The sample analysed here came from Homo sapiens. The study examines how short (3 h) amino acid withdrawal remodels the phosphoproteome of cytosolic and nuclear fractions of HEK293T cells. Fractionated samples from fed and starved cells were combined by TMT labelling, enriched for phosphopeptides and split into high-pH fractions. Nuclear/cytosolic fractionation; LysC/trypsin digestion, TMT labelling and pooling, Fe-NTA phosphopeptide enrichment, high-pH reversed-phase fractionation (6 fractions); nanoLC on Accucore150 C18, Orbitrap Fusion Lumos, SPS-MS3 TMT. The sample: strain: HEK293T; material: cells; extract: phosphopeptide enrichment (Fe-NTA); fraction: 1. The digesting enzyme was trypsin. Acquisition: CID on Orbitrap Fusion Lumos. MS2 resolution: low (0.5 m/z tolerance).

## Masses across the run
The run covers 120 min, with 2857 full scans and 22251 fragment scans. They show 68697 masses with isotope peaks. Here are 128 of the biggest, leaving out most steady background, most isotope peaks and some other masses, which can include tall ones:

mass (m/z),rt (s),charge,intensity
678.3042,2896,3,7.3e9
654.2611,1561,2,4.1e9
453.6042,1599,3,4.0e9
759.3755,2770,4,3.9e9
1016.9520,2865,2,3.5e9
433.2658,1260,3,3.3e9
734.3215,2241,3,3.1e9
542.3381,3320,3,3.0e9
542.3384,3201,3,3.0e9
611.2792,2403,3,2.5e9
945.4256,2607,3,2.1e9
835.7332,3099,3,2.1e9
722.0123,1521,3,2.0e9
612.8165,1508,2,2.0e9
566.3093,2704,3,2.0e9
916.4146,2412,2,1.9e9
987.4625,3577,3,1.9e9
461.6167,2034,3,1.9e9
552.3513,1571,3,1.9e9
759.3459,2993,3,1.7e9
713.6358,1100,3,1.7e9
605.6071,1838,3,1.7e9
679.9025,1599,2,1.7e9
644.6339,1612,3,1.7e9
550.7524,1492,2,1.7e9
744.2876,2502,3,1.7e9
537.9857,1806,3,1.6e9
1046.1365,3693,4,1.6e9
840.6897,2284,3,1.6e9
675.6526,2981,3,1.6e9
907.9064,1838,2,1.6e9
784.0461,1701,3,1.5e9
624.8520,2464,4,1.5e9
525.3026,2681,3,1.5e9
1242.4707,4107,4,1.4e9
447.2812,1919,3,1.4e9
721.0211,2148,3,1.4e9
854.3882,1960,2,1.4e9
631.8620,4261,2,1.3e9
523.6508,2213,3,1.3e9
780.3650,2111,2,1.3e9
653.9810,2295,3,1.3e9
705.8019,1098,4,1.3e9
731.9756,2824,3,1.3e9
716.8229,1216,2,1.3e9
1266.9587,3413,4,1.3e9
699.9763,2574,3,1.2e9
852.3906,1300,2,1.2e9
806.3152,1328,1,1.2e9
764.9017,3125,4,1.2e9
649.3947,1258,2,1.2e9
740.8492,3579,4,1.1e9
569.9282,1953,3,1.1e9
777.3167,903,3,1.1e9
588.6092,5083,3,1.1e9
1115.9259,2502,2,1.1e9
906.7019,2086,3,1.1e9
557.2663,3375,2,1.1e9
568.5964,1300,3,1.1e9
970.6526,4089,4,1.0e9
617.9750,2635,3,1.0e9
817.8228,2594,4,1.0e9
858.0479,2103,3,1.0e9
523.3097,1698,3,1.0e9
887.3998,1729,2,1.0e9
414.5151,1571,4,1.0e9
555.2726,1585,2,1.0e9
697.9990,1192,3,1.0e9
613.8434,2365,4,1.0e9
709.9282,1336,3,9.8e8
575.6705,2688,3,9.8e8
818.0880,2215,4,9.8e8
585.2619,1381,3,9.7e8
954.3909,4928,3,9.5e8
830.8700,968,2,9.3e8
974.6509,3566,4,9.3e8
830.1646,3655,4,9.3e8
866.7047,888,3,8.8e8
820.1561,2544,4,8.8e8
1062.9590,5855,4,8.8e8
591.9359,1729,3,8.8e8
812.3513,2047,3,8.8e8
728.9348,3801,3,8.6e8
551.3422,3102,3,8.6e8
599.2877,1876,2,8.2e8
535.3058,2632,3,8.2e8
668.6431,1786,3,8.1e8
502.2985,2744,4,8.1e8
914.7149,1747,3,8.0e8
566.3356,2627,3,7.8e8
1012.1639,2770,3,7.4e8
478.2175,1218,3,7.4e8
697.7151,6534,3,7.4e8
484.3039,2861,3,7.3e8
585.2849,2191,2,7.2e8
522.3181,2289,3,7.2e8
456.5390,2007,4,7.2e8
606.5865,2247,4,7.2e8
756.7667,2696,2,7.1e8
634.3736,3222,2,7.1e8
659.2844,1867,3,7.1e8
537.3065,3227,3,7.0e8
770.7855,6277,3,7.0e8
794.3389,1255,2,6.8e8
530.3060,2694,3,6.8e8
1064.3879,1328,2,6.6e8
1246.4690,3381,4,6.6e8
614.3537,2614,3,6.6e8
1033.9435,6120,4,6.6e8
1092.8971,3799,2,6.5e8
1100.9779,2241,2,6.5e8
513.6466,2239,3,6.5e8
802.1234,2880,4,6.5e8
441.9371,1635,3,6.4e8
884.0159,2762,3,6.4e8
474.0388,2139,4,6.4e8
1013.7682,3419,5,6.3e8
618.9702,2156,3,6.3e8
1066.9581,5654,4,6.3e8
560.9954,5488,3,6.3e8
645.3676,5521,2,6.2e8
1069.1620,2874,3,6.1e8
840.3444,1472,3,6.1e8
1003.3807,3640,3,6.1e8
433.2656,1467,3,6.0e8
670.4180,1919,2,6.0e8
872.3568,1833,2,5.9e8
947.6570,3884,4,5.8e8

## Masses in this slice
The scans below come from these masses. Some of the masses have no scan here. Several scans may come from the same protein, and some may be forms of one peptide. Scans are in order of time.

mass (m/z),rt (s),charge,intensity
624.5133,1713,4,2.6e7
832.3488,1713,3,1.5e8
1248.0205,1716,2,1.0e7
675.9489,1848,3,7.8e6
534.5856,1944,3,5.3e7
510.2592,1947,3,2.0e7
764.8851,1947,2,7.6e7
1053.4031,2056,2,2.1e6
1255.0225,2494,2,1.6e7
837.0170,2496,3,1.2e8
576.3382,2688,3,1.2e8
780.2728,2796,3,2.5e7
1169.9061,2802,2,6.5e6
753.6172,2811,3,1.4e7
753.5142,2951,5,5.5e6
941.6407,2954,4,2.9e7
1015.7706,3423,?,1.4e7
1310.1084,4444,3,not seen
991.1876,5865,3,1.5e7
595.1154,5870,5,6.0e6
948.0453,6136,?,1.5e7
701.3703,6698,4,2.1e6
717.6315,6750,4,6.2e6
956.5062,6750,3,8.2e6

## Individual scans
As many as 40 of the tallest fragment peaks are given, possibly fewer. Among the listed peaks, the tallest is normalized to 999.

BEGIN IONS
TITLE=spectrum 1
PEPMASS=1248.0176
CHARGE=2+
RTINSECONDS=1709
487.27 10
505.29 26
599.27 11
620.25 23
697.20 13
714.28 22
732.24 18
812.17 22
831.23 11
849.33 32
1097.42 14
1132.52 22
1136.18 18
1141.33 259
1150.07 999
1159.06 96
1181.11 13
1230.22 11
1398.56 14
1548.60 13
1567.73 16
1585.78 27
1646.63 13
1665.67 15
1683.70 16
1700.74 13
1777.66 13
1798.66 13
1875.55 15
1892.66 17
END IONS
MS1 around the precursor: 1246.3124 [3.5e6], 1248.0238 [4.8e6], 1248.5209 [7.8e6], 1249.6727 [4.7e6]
Annotation: 505.29 y2+ +EK[+229.1629], 620.25 y3+ +D, 849.33 y5+ +ND, 697.20 b4+, 812.17 b5+ +D, 1097.42 b7+ +ER, 1646.63 b12+, 1585.78 y12-H3PO4+, 1665.67 y12-H2O+, 1700.74 y13-H3PO4+, 599.27 b4-H3PO4+, 714.28 b5-H3PO4+, 1548.60 b12-H3PO4+, 1777.66 b14-H3PO4+, 1892.66 b15-H3PO4+
Best hit: [+229.1629]-ANS[+79.9663]DDERPVAS[+79.9663]DNDDEK[+229.1629]
Confidence: fairly confident

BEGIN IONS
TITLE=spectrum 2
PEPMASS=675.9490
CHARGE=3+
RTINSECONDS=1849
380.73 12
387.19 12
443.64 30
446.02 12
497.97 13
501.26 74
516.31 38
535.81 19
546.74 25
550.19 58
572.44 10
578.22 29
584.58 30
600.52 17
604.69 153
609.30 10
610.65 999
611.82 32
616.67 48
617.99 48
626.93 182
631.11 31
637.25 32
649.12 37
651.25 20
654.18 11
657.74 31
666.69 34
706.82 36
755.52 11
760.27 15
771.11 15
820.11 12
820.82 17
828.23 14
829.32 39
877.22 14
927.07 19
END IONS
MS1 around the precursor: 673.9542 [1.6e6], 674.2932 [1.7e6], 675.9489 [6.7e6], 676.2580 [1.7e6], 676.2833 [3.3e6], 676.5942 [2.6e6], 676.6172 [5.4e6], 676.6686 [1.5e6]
Annotation: 516.31 y4+, 631.11 y5+ +D, 550.19 b8++, 829.32 y7-H3PO4+, 443.64 b7-H3PO4++, 501.26 b8-H3PO4++, 649.12 b10-H3PO4++, 706.82 b11-H3PO4++
Best hit: [+229.1629]-SESARGS[+79.9663]DS[+79.9663]EDEVLR
Confidence: leaning
Alternative assignments: [+229.1629]-SES[+79.9663]ARGSDS[+79.9663]EDEVLR [doubtful]; [+229.1629]-S[+79.9663]ESARGSDS[+79.9663]EDEVLR [doubtful]
Localization is not certain.

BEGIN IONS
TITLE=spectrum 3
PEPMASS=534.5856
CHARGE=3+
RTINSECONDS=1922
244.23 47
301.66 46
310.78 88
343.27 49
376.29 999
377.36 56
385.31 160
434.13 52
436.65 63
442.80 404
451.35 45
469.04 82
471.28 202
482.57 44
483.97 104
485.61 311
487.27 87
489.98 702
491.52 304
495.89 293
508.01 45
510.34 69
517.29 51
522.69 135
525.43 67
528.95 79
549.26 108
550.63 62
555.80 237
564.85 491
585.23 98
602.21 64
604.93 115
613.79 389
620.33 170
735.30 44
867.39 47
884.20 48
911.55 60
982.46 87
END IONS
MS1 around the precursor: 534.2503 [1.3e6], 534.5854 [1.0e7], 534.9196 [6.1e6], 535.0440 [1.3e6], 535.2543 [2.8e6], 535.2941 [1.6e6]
Annotation: 376.29 y1+ +K[+229.1629], 620.33 y3+ +DE, 310.78 y3++, 343.27 b1+ +[+229.1629]-L, 471.28 b2+ +Q, 585.23 b3+ +N, 867.39 b5+ +S[+79.9663]D, 434.13 b5++, 982.46 b6+ +D, 491.52 b6++, 549.26 b7++ +D, 613.79 b8++ +E, 487.27 y2-H2O+, 517.29 y7-H3PO4++, 385.31 b5-H3PO4++, 442.80 b6-H3PO4++, 564.85 b8-H3PO4++, 604.93 b8-H2O++, 377.36 y1+ isotope
Best hit: [+229.1629]-LQNS[+79.9663]DDDEK[+229.1629]
Confidence: confident

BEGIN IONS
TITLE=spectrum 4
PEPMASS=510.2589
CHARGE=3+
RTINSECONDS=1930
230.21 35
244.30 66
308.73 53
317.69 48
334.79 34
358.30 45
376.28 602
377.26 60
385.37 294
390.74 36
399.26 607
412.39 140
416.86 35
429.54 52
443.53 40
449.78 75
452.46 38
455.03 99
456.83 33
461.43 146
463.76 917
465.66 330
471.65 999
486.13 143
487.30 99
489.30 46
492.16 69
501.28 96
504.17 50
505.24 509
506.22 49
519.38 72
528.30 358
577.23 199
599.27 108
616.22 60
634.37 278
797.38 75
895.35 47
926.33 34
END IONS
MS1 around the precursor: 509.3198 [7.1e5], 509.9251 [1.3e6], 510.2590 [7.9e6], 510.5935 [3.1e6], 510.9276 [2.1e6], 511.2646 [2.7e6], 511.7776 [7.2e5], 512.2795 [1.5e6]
Annotation: 376.28 y1+ +K[+229.1629], 505.24 y2+ +E, 634.37 y3+ +E, 317.69 y3++, 465.66 y5++ +S[+79.9663]E, 486.13 b2+ +[+229.1629]-QQ, 599.27 b3+ +L, 895.35 b5+ +S[+79.9663]E, 616.22 y3-H2O+, 416.86 y5-H3PO4++, 334.79 b4-H3PO4++, 797.38 b5-H3PO4+, 399.26 b5-H3PO4++, 926.33 b6-H3PO4+, 463.76 b6-H3PO4++, 528.30 b7-H3PO4++, 577.23 b7++ or y7-H2O++, 377.26 y1+ isotope, 506.22 y2+ isotope
Best hit: [+229.1629]-QQLS[+79.9663]EEEK[+229.1629]
Confidence: confident

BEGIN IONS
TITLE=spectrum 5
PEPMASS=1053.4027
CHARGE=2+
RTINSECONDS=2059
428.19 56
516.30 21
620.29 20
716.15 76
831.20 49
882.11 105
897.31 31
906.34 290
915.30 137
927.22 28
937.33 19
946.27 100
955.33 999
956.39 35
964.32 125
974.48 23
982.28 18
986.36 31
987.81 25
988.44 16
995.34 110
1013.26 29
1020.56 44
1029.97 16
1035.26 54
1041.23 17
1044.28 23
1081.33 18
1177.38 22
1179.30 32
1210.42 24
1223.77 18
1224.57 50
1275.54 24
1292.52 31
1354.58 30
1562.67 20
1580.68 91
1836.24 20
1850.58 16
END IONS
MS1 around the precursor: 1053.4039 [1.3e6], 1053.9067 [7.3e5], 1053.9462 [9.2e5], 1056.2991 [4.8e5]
Annotation: 516.30 y4+, 927.22 y7+ +S[+79.9663]ED, 897.31 b6+, 1179.30 b8+ +S[+79.9663]D, 1562.67 y13-H3PO4+, 428.19 b2-H2O+, 1081.33 b8-H3PO4+, 1044.28 p-H2O++
Best hit: [+229.1629]-SES[+79.9663]ARGS[+79.9663]DS[+79.9663]EDEVLR
Confidence: doubtful
Alternative assignments: [+229.1629]-S[+79.9663]ESARGS[+79.9663]DS[+79.9663]EDEVLR [doubtful]; [+229.1629]-S[+79.9663]ES[+79.9663]ARGSDS[+79.9663]EDEVLR [doubtful]
Localization is not certain.

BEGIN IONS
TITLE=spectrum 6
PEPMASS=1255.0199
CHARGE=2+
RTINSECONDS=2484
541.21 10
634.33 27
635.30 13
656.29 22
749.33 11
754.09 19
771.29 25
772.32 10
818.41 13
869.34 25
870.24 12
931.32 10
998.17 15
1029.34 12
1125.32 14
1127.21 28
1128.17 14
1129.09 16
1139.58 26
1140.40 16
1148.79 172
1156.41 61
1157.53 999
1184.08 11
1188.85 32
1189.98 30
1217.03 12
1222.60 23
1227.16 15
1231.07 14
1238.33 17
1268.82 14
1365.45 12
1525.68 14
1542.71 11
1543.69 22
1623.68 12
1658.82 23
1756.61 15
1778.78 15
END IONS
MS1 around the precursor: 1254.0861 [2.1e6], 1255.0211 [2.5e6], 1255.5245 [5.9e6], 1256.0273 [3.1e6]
Annotation: 634.33 y3+ +EEK[+229.1629], 749.33 y4+ +D, 1157.53 y7+ +QLS[+79.9663], 869.34 b5+, 1127.21 b7+ +EE, 931.32 y6-H3PO4+, 1139.58 y7-H2O+, 1156.41 y8-H3PO4+, 1542.71 y11-H3PO4+, 541.21 b3-H3PO4+, 656.29 b4-H3PO4+, 771.29 b5-H3PO4+, 635.30 y3+ isotope, 772.32 b5-H3PO4+ isotope, 870.24 b5+ isotope, 1128.17 b7+ isotope
Best hit: [+229.1629]-QNS[+79.9663]DDEEQPQLS[+79.9663]DEEK[+229.1629]
Confidence: confident

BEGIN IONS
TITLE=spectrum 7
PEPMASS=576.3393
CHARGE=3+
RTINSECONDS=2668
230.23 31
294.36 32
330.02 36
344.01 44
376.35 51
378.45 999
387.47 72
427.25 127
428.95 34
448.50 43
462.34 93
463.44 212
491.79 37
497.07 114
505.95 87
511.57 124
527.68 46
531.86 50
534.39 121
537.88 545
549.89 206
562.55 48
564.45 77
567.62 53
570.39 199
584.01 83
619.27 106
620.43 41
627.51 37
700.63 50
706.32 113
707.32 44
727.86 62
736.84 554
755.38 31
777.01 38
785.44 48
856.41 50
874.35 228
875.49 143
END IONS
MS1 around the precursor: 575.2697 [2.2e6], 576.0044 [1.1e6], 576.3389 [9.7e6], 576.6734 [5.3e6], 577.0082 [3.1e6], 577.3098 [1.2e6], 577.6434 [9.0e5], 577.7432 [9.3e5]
Annotation: 376.35 y1+ +K[+229.1629], 463.44 y2+ +S, 619.27 y4+ +GV, 706.32 y5+ +S, 874.35 y7+ +PA, 294.36 b1++ +[+229.1629]-K[+229.1629], 511.57 b5++, 856.41 y7-H2O+, 755.38 b3-H3PO4+, 378.45 b3-H3PO4++, 462.34 b5-H3PO4++, 505.95 b6-H3PO4++, 534.39 b7-H3PO4++, 584.01 b8-H3PO4++, 627.51 b9-H3PO4++, 427.25 b3++ or b4-H3PO4++, 570.39 p-H2O+++, 620.43 y4+ isotope, 707.32 y5+ isotope, 875.49 y7+ isotope
Best hit: [+229.1629]-K[+229.1629]VS[+79.9663]PASGVSK[+229.1629]
Confidence: confident

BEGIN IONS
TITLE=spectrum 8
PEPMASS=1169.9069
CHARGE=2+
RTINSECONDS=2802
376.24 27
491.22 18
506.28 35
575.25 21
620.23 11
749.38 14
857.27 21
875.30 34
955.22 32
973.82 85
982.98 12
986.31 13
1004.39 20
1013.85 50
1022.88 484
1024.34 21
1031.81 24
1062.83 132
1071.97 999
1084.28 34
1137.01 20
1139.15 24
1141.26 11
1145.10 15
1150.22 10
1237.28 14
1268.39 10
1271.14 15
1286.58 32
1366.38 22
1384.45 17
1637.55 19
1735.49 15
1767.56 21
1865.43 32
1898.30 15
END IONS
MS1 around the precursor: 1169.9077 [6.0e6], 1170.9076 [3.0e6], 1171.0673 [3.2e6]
Annotation: 376.24 y1+ +K[+229.1629], 491.22 y2+ +D, 620.23 y3+ +E, 749.38 y4+ +E, 1384.45 y9+, 506.28 b2+ +[+229.1629]-IY, 955.22 b5+ +S[+79.9663]S[+79.9663]D, 1237.28 b7+ +S[+79.9663]D, 1366.38 b8+ +E, 875.30 y6-H3PO4+, 1004.39 y7-H3PO4+, 1084.28 y7-H2O+, 1286.58 y9-H3PO4+, 1735.49 y12-H3PO4+, 575.25 b3-H3PO4+, 857.27 b5-H3PO4+, 1024.34 b6-H3PO4+, 1268.39 b8-H3PO4+, 1865.43 b13-H3PO4+
Best hit: [+229.1629]-IYS[+79.9663]S[+79.9663]DS[+79.9663]DEGS[+79.9663]EEDK[+229.1629]
Confidence: confident

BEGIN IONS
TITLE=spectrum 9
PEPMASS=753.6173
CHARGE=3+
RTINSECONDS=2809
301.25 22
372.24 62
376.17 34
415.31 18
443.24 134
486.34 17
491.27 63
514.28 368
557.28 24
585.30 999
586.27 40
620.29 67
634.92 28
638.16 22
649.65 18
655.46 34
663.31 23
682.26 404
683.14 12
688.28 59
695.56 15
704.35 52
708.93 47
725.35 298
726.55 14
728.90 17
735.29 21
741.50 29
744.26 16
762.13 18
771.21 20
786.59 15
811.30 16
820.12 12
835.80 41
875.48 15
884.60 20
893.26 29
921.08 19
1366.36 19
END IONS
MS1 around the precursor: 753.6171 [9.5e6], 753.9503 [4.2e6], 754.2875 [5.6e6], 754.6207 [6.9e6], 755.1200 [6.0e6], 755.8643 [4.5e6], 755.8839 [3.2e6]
Annotation: 376.17 y1+ +K[+229.1629], 491.27 y2+ +D, 620.29 y3+ +E, 586.27 b2+ +[+229.1629]-IY[+79.9663], 1366.36 b8+, 884.60 b12++, 735.29 b3-H2O+, 634.92 b8-H3PO4++, 663.31 b9-H3PO4++, 835.80 b12-H3PO4++, 725.35 a3+
Best hit: [+229.1629]-IY[+79.9663]S[+79.9663]SDS[+79.9663]DEGSEEDK[+229.1629]
Confidence: doubtful
Alternative assignments: [+229.1629]-IY[+79.9663]S[+79.9663]S[+79.9663]DSDEGSEEDK[+229.1629] [doubtful]; [+229.1629]-IY[+79.9663]SS[+79.9663]DS[+79.9663]DEGSEEDK[+229.1629] [doubtful]; [+229.1629]-IYS[+79.9663]S[+79.9663]DS[+79.9663]DEGSEEDK[+229.1629] [doubtful]
Localization is not certain.

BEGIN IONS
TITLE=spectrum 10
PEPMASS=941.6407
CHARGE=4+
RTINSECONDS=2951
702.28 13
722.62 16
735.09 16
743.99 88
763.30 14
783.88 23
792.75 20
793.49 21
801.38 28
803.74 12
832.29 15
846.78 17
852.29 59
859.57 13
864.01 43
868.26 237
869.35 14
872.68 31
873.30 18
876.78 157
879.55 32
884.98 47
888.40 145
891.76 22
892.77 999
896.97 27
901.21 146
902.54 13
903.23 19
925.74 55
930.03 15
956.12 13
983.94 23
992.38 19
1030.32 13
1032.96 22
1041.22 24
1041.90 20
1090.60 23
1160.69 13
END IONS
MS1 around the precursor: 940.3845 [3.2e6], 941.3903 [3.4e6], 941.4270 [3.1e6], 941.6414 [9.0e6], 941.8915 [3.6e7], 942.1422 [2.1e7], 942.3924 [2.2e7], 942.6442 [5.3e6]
Annotation: 1032.96 b14++, 1090.60 b15++ +D, 743.99 y10-H3PO4++, 801.38 y11-H3PO4++, 983.94 b14-H3PO4++
Best hit: [+229.1629]-M[+15.9949]QNT[+79.9663]DDEERPQLS[+79.9663]DDERQQLS[+79.9663]EEEK[+229.1629]
Confidence: fairly confident

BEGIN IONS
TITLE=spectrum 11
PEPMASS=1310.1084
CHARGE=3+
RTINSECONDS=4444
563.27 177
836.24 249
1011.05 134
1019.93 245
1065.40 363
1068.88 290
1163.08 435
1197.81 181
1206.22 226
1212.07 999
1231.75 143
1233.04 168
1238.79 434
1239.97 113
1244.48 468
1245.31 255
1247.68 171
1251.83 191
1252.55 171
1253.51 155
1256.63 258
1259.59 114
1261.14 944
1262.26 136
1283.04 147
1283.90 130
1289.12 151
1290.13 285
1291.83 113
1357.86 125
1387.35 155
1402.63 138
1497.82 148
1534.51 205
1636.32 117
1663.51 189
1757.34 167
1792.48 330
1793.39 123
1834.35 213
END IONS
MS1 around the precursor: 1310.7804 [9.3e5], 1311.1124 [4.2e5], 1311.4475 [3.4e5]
Annotation: 563.27 y4+, 836.24 y7+ +GSE, 1065.40 y10+ +GGD, 1253.51 y12+ +GM, 1068.88 y21++, 1402.63 y26++, 1387.35 b9+, 1534.51 b10+ +M[+15.9949], 1663.51 b11+ +E, 1792.48 b12+ +E, 1019.93 y21-H3PO4++, 1231.75 b20-H3PO4++, 1357.86 b22-H2O++, 1497.82 b26-H3PO4++, 1197.81 y23++ or b19++, 1757.34 b30++ or y32-H2O++, 1793.39 b12+ isotope
Best hit: [+229.1629]-S[+79.9663]DDTS[+79.9663]DDDFM[+15.9949]EEGGEEDGGS[+79.9663]DGMGGDGSEFLQR
Confidence: tentative
Alternative assignments: [+229.1629]-SDDT[+79.9663]S[+79.9663]DDDFM[+15.9949]EEGGEEDGGS[+79.9663]DGMGGDGSEFLQR [doubtful]; [+229.1629]-S[+79.9663]DDT[+79.9663]SDDDFM[+15.9949]EEGGEEDGGS[+79.9663]DGMGGDGSEFLQR [doubtful]
Localization is not certain.

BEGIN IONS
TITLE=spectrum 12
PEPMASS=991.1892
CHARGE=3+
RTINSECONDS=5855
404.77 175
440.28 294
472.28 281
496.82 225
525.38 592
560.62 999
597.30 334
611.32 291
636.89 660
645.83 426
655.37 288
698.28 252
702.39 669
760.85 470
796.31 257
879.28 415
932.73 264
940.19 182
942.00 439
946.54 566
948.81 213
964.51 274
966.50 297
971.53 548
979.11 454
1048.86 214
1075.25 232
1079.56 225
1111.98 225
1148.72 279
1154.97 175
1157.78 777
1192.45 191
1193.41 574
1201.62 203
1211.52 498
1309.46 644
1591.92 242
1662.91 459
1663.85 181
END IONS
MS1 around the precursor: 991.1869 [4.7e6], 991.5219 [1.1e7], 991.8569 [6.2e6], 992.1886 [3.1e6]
Annotation: 560.62 y3+ +PSK[+229.1629], 1075.25 y8+, 1309.46 y10+ +PH, 698.28 y19+++, 472.28 b2+ +[+229.1629]-EL, 404.77 b6++, 879.28 b7+ +A, 440.28 b7++, 496.82 b8++ +I, 525.38 b9++ +G, 611.32 b11++ +AT, 760.85 b14++ +SLV, 1591.92 b15+ +A, 1662.91 b16+ +A, 948.81 b18++ +PH, 1079.56 b21++ +SSS, 1211.52 y10-H3PO4+, 1201.62 y24-H3PO4++, 702.39 b13-H2O++, 940.19 b18-H2O++, 1157.78 b23-H3PO4++, 964.51 a8+, 796.31 y5-H2O+ or b15++
Best hit: [+229.1629]-ELPPAAAIGATSLVAAPHSSSSS[+79.9663]PSK[+229.1629]
Confidence: leaning
Alternative assignments: [+229.1629]-ELPPAAAIGATSLVAAPHSSSS[+79.9663]SPSK[+229.1629] [doubtful]
Localization is not certain.

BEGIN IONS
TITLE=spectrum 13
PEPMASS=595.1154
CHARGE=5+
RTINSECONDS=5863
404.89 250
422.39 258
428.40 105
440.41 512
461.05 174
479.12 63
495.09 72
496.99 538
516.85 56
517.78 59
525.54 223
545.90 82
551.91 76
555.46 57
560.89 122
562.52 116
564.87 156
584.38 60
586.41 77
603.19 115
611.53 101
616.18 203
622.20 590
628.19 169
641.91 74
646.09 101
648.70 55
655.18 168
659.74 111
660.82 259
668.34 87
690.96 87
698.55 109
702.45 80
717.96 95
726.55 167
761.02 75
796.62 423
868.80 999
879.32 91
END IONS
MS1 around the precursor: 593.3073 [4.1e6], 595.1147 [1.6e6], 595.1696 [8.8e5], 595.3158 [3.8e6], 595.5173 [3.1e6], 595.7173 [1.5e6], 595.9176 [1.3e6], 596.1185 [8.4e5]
Annotation: 690.96 y11++, 726.55 y12++ +A, 517.78 y13+++ +V, 555.46 y14+++ +L, 584.38 y15+++ +S, 660.82 y18+++ +GAT, 698.55 y19+++ +I, 879.32 b7+, 440.41 b7++, 496.99 b8++ +I, 761.02 b14++, 796.62 b15++ +A, 702.45 b13-H2O++
Best hit: [+229.1629]-ELPPAAAIGATSLVAAPHSSSSS[+79.9663]PSK[+229.1629]
Confidence: tentative
Alternative assignments: [+229.1629]-ELPPAAAIGATSLVAAPHSSSSSPS[+79.9663]K[+229.1629] [doubtful]; [+229.1629]-ELPPAAAIGATSLVAAPHSSSS[+79.9663]SPSK[+229.1629] [doubtful]
Localization is not certain.

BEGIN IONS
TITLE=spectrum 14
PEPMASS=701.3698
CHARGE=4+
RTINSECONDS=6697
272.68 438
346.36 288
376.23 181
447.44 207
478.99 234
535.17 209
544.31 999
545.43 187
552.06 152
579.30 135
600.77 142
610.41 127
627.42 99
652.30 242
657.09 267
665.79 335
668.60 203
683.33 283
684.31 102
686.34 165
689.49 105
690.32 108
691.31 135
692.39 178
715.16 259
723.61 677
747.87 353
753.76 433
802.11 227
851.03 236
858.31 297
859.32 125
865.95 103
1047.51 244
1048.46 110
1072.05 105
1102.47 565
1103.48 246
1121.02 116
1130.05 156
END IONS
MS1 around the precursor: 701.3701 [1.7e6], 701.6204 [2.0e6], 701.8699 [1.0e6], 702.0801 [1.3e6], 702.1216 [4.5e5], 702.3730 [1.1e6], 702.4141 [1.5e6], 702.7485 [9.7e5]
Annotation: 376.23 y1+ +K[+229.1629], 447.44 y2+ +A, 544.31 y3+ +P, 272.68 y3++, 691.31 y4+ +F, 478.99 y7++ +PPA, 723.61 y12++, 851.03 y15++ +PGT, 690.32 b6+, 858.31 b8+ +PA, 1102.47 b10+ +PF, 552.06 b10++, 1047.51 b21-H2O++, 1121.02 b22-H2O++, 747.87 b15-H2O++ or b15-NH3++, 802.11 y15-H3PO4++ or y14++, 1130.05 b22++ or b23-H3PO4++, 545.43 y3+ isotope, 1103.48 b10+ isotope
Best hit: [+42.0106]-AQVLHVPAPFPGTPGPAS[+79.9663]PPAFPAK[+229.1629]
Confidence: tentative
Alternative assignments: [+42.0106]-AQVLHVPAPFPGT[+79.9663]PGPASPPAFPAK[+229.1629] [tentative]
Localization is not certain.

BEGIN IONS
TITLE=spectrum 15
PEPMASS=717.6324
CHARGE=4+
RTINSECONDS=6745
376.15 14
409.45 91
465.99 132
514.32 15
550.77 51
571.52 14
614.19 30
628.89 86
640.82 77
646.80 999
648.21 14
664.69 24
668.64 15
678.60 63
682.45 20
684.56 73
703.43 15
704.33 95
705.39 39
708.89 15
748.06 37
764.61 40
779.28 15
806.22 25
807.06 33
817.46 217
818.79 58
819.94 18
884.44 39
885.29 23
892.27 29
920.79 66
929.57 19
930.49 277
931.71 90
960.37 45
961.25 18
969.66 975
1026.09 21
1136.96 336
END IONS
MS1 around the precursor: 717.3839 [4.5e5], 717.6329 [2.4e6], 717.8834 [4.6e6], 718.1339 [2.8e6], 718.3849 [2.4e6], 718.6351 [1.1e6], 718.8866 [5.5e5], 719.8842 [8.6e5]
Annotation: 550.77 y10++, 628.89 y11++ +R, 764.61 y14++ +TAV, 892.27 y17++ +GAQ, 969.66 y19++ +PG, 646.80 y19+++, 1026.09 y20++ +L, 684.56 y20+++, 704.33 b4+, 817.46 b5+ +L, 409.45 b5++, 930.49 b6+ +L, 465.99 b6++, 884.44 b15++, 1136.96 b20++, 664.69 y13-H3PO4++, 960.37 y19-H2O++, 748.06 b13-H2O++, 705.39 b4+ isotope
Best hit: [+229.1629]-FITLLLPGGAQTAVRPGS[+79.9663]PSTSTMR
Confidence: fairly confident

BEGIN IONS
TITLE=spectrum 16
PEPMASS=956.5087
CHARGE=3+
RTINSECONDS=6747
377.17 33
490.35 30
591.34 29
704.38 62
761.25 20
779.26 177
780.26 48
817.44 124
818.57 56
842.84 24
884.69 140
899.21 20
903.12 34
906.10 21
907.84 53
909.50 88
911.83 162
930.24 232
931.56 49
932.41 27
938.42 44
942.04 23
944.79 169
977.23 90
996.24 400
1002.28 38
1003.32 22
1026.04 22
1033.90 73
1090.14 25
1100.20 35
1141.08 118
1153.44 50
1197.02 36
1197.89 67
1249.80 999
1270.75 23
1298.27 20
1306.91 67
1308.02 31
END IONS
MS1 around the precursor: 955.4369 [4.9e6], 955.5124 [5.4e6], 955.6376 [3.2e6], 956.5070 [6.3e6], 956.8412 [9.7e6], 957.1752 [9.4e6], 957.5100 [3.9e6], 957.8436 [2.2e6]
Same neutral mass as scan 15, in a different charge state and at about the same time. Shared peaks include that scan's b4+, b5+, b15++ and y20++.
Annotation: 779.26 y7+, 1100.20 y10+ +PGS[+79.9663], 1026.04 y20++, 377.17 b1+ +[+229.1629]-F, 490.35 b2+ +I, 591.34 b3+ +T, 704.38 b4+ +L, 817.44 b5+ +L, 884.69 b15++, 761.25 y7-H2O+, 1002.28 y10-H3PO4+, 911.83 y18-H2O++, 977.23 y20-H3PO4++, 1090.14 y22-H3PO4++, 1141.08 y23-H3PO4++, 1197.02 y24-H3PO4++, 996.24 b18-H3PO4++, 1298.27 b24-H3PO4++, 780.26 y7+ isotope, 818.57 b5+ isotope
Best hit: [+229.1629]-FITLLLPGGAQTAVRPGS[+79.9663]PSTSTMR
Confidence: fairly confident

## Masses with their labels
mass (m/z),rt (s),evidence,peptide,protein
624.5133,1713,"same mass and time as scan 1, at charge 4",[+229.1629]-ANS[+79.9663]DDERPVAS[+79.9663]DNDDEK[+229.1629],LEO1
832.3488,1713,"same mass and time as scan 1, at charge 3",[+229.1629]-ANS[+79.9663]DDERPVAS[+79.9663]DNDDEK[+229.1629],LEO1
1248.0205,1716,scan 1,[+229.1629]-ANS[+79.9663]DDERPVAS[+79.9663]DNDDEK[+229.1629],LEO1
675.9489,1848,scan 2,[+229.1629]-SESARGS[+79.9663]DS[+79.9663]EDEVLR (site uncertain),LEO1
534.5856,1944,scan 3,[+229.1629]-LQNS[+79.9663]DDDEK[+229.1629],LEO1
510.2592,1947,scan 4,[+229.1629]-QQLS[+79.9663]EEEK[+229.1629],LEO1
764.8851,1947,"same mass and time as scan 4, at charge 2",[+229.1629]-QQLS[+79.9663]EEEK[+229.1629],LEO1
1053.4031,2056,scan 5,[+229.1629]-SES[+79.9663]ARGS[+79.9663]DS[+79.9663]EDEVLR (only a guess),"LEO1, if the peptide is right"
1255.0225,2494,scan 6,[+229.1629]-QNS[+79.9663]DDEEQPQLS[+79.9663]DEEK[+229.1629],LEO1
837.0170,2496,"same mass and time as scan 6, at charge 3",[+229.1629]-QNS[+79.9663]DDEEQPQLS[+79.9663]DEEK[+229.1629],LEO1
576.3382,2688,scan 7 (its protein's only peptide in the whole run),[+229.1629]-K[+229.1629]VS[+79.9663]PASGVSK[+229.1629],TTF2 (rests on one peptide)
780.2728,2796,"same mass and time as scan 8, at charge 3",[+229.1629]-IYS[+79.9663]S[+79.9663]DS[+79.9663]DEGS[+79.9663]EEDK[+229.1629],LEO1
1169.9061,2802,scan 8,[+229.1629]-IYS[+79.9663]S[+79.9663]DS[+79.9663]DEGS[+79.9663]EEDK[+229.1629],LEO1
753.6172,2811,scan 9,[+229.1629]-IY[+79.9663]S[+79.9663]SDS[+79.9663]DEGSEEDK[+229.1629] (site uncertain),LEO1
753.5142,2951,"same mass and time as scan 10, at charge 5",[+229.1629]-M[+15.9949]QNT[+79.9663]DDEERPQLS[+79.9663]DDERQQLS[+79.9663]EEEK[+229.1629],LEO1
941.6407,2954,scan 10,[+229.1629]-M[+15.9949]QNT[+79.9663]DDEERPQLS[+79.9663]DDERQQLS[+79.9663]EEEK[+229.1629],LEO1
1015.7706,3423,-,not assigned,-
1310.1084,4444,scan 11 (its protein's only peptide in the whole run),[+229.1629]-S[+79.9663]DDTS[+79.9663]DDDFM[+15.9949]EEGGEEDGGS[+79.9663]DGMGGDGSEFLQR (site uncertain),HEXIM1 (rests on one peptide)
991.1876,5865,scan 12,[+229.1629]-ELPPAAAIGATSLVAAPHSSSSS[+79.9663]PSK[+229.1629] (uncertain),"GAPVD1, if the peptide is right"
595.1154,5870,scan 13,[+229.1629]-ELPPAAAIGATSLVAAPHSSSSS[+79.9663]PSK[+229.1629] (uncertain),"GAPVD1, if the peptide is right"
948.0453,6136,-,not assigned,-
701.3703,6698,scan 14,[+42.0106]-AQVLHVPAPFPGTPGPAS[+79.9663]PPAFPAK[+229.1629] (site uncertain),KANK2
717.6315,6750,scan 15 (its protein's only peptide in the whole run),[+229.1629]-FITLLLPGGAQTAVRPGS[+79.9663]PSTSTMR,TRRAP (rests on one peptide)
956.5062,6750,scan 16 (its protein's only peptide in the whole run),[+229.1629]-FITLLLPGGAQTAVRPGS[+79.9663]PSTSTMR,TRRAP (rests on one peptide)

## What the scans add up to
- Scans 1, 2, 3, 4, 6, 8, 9 and 10: 7 peptides of RNA polymerase-associated protein LEO1 (LEO1, Q8WVC0). These scans cover residues 176-242, 271-285 and 605-618 of its 666 residues. Scan 5 may belong here too.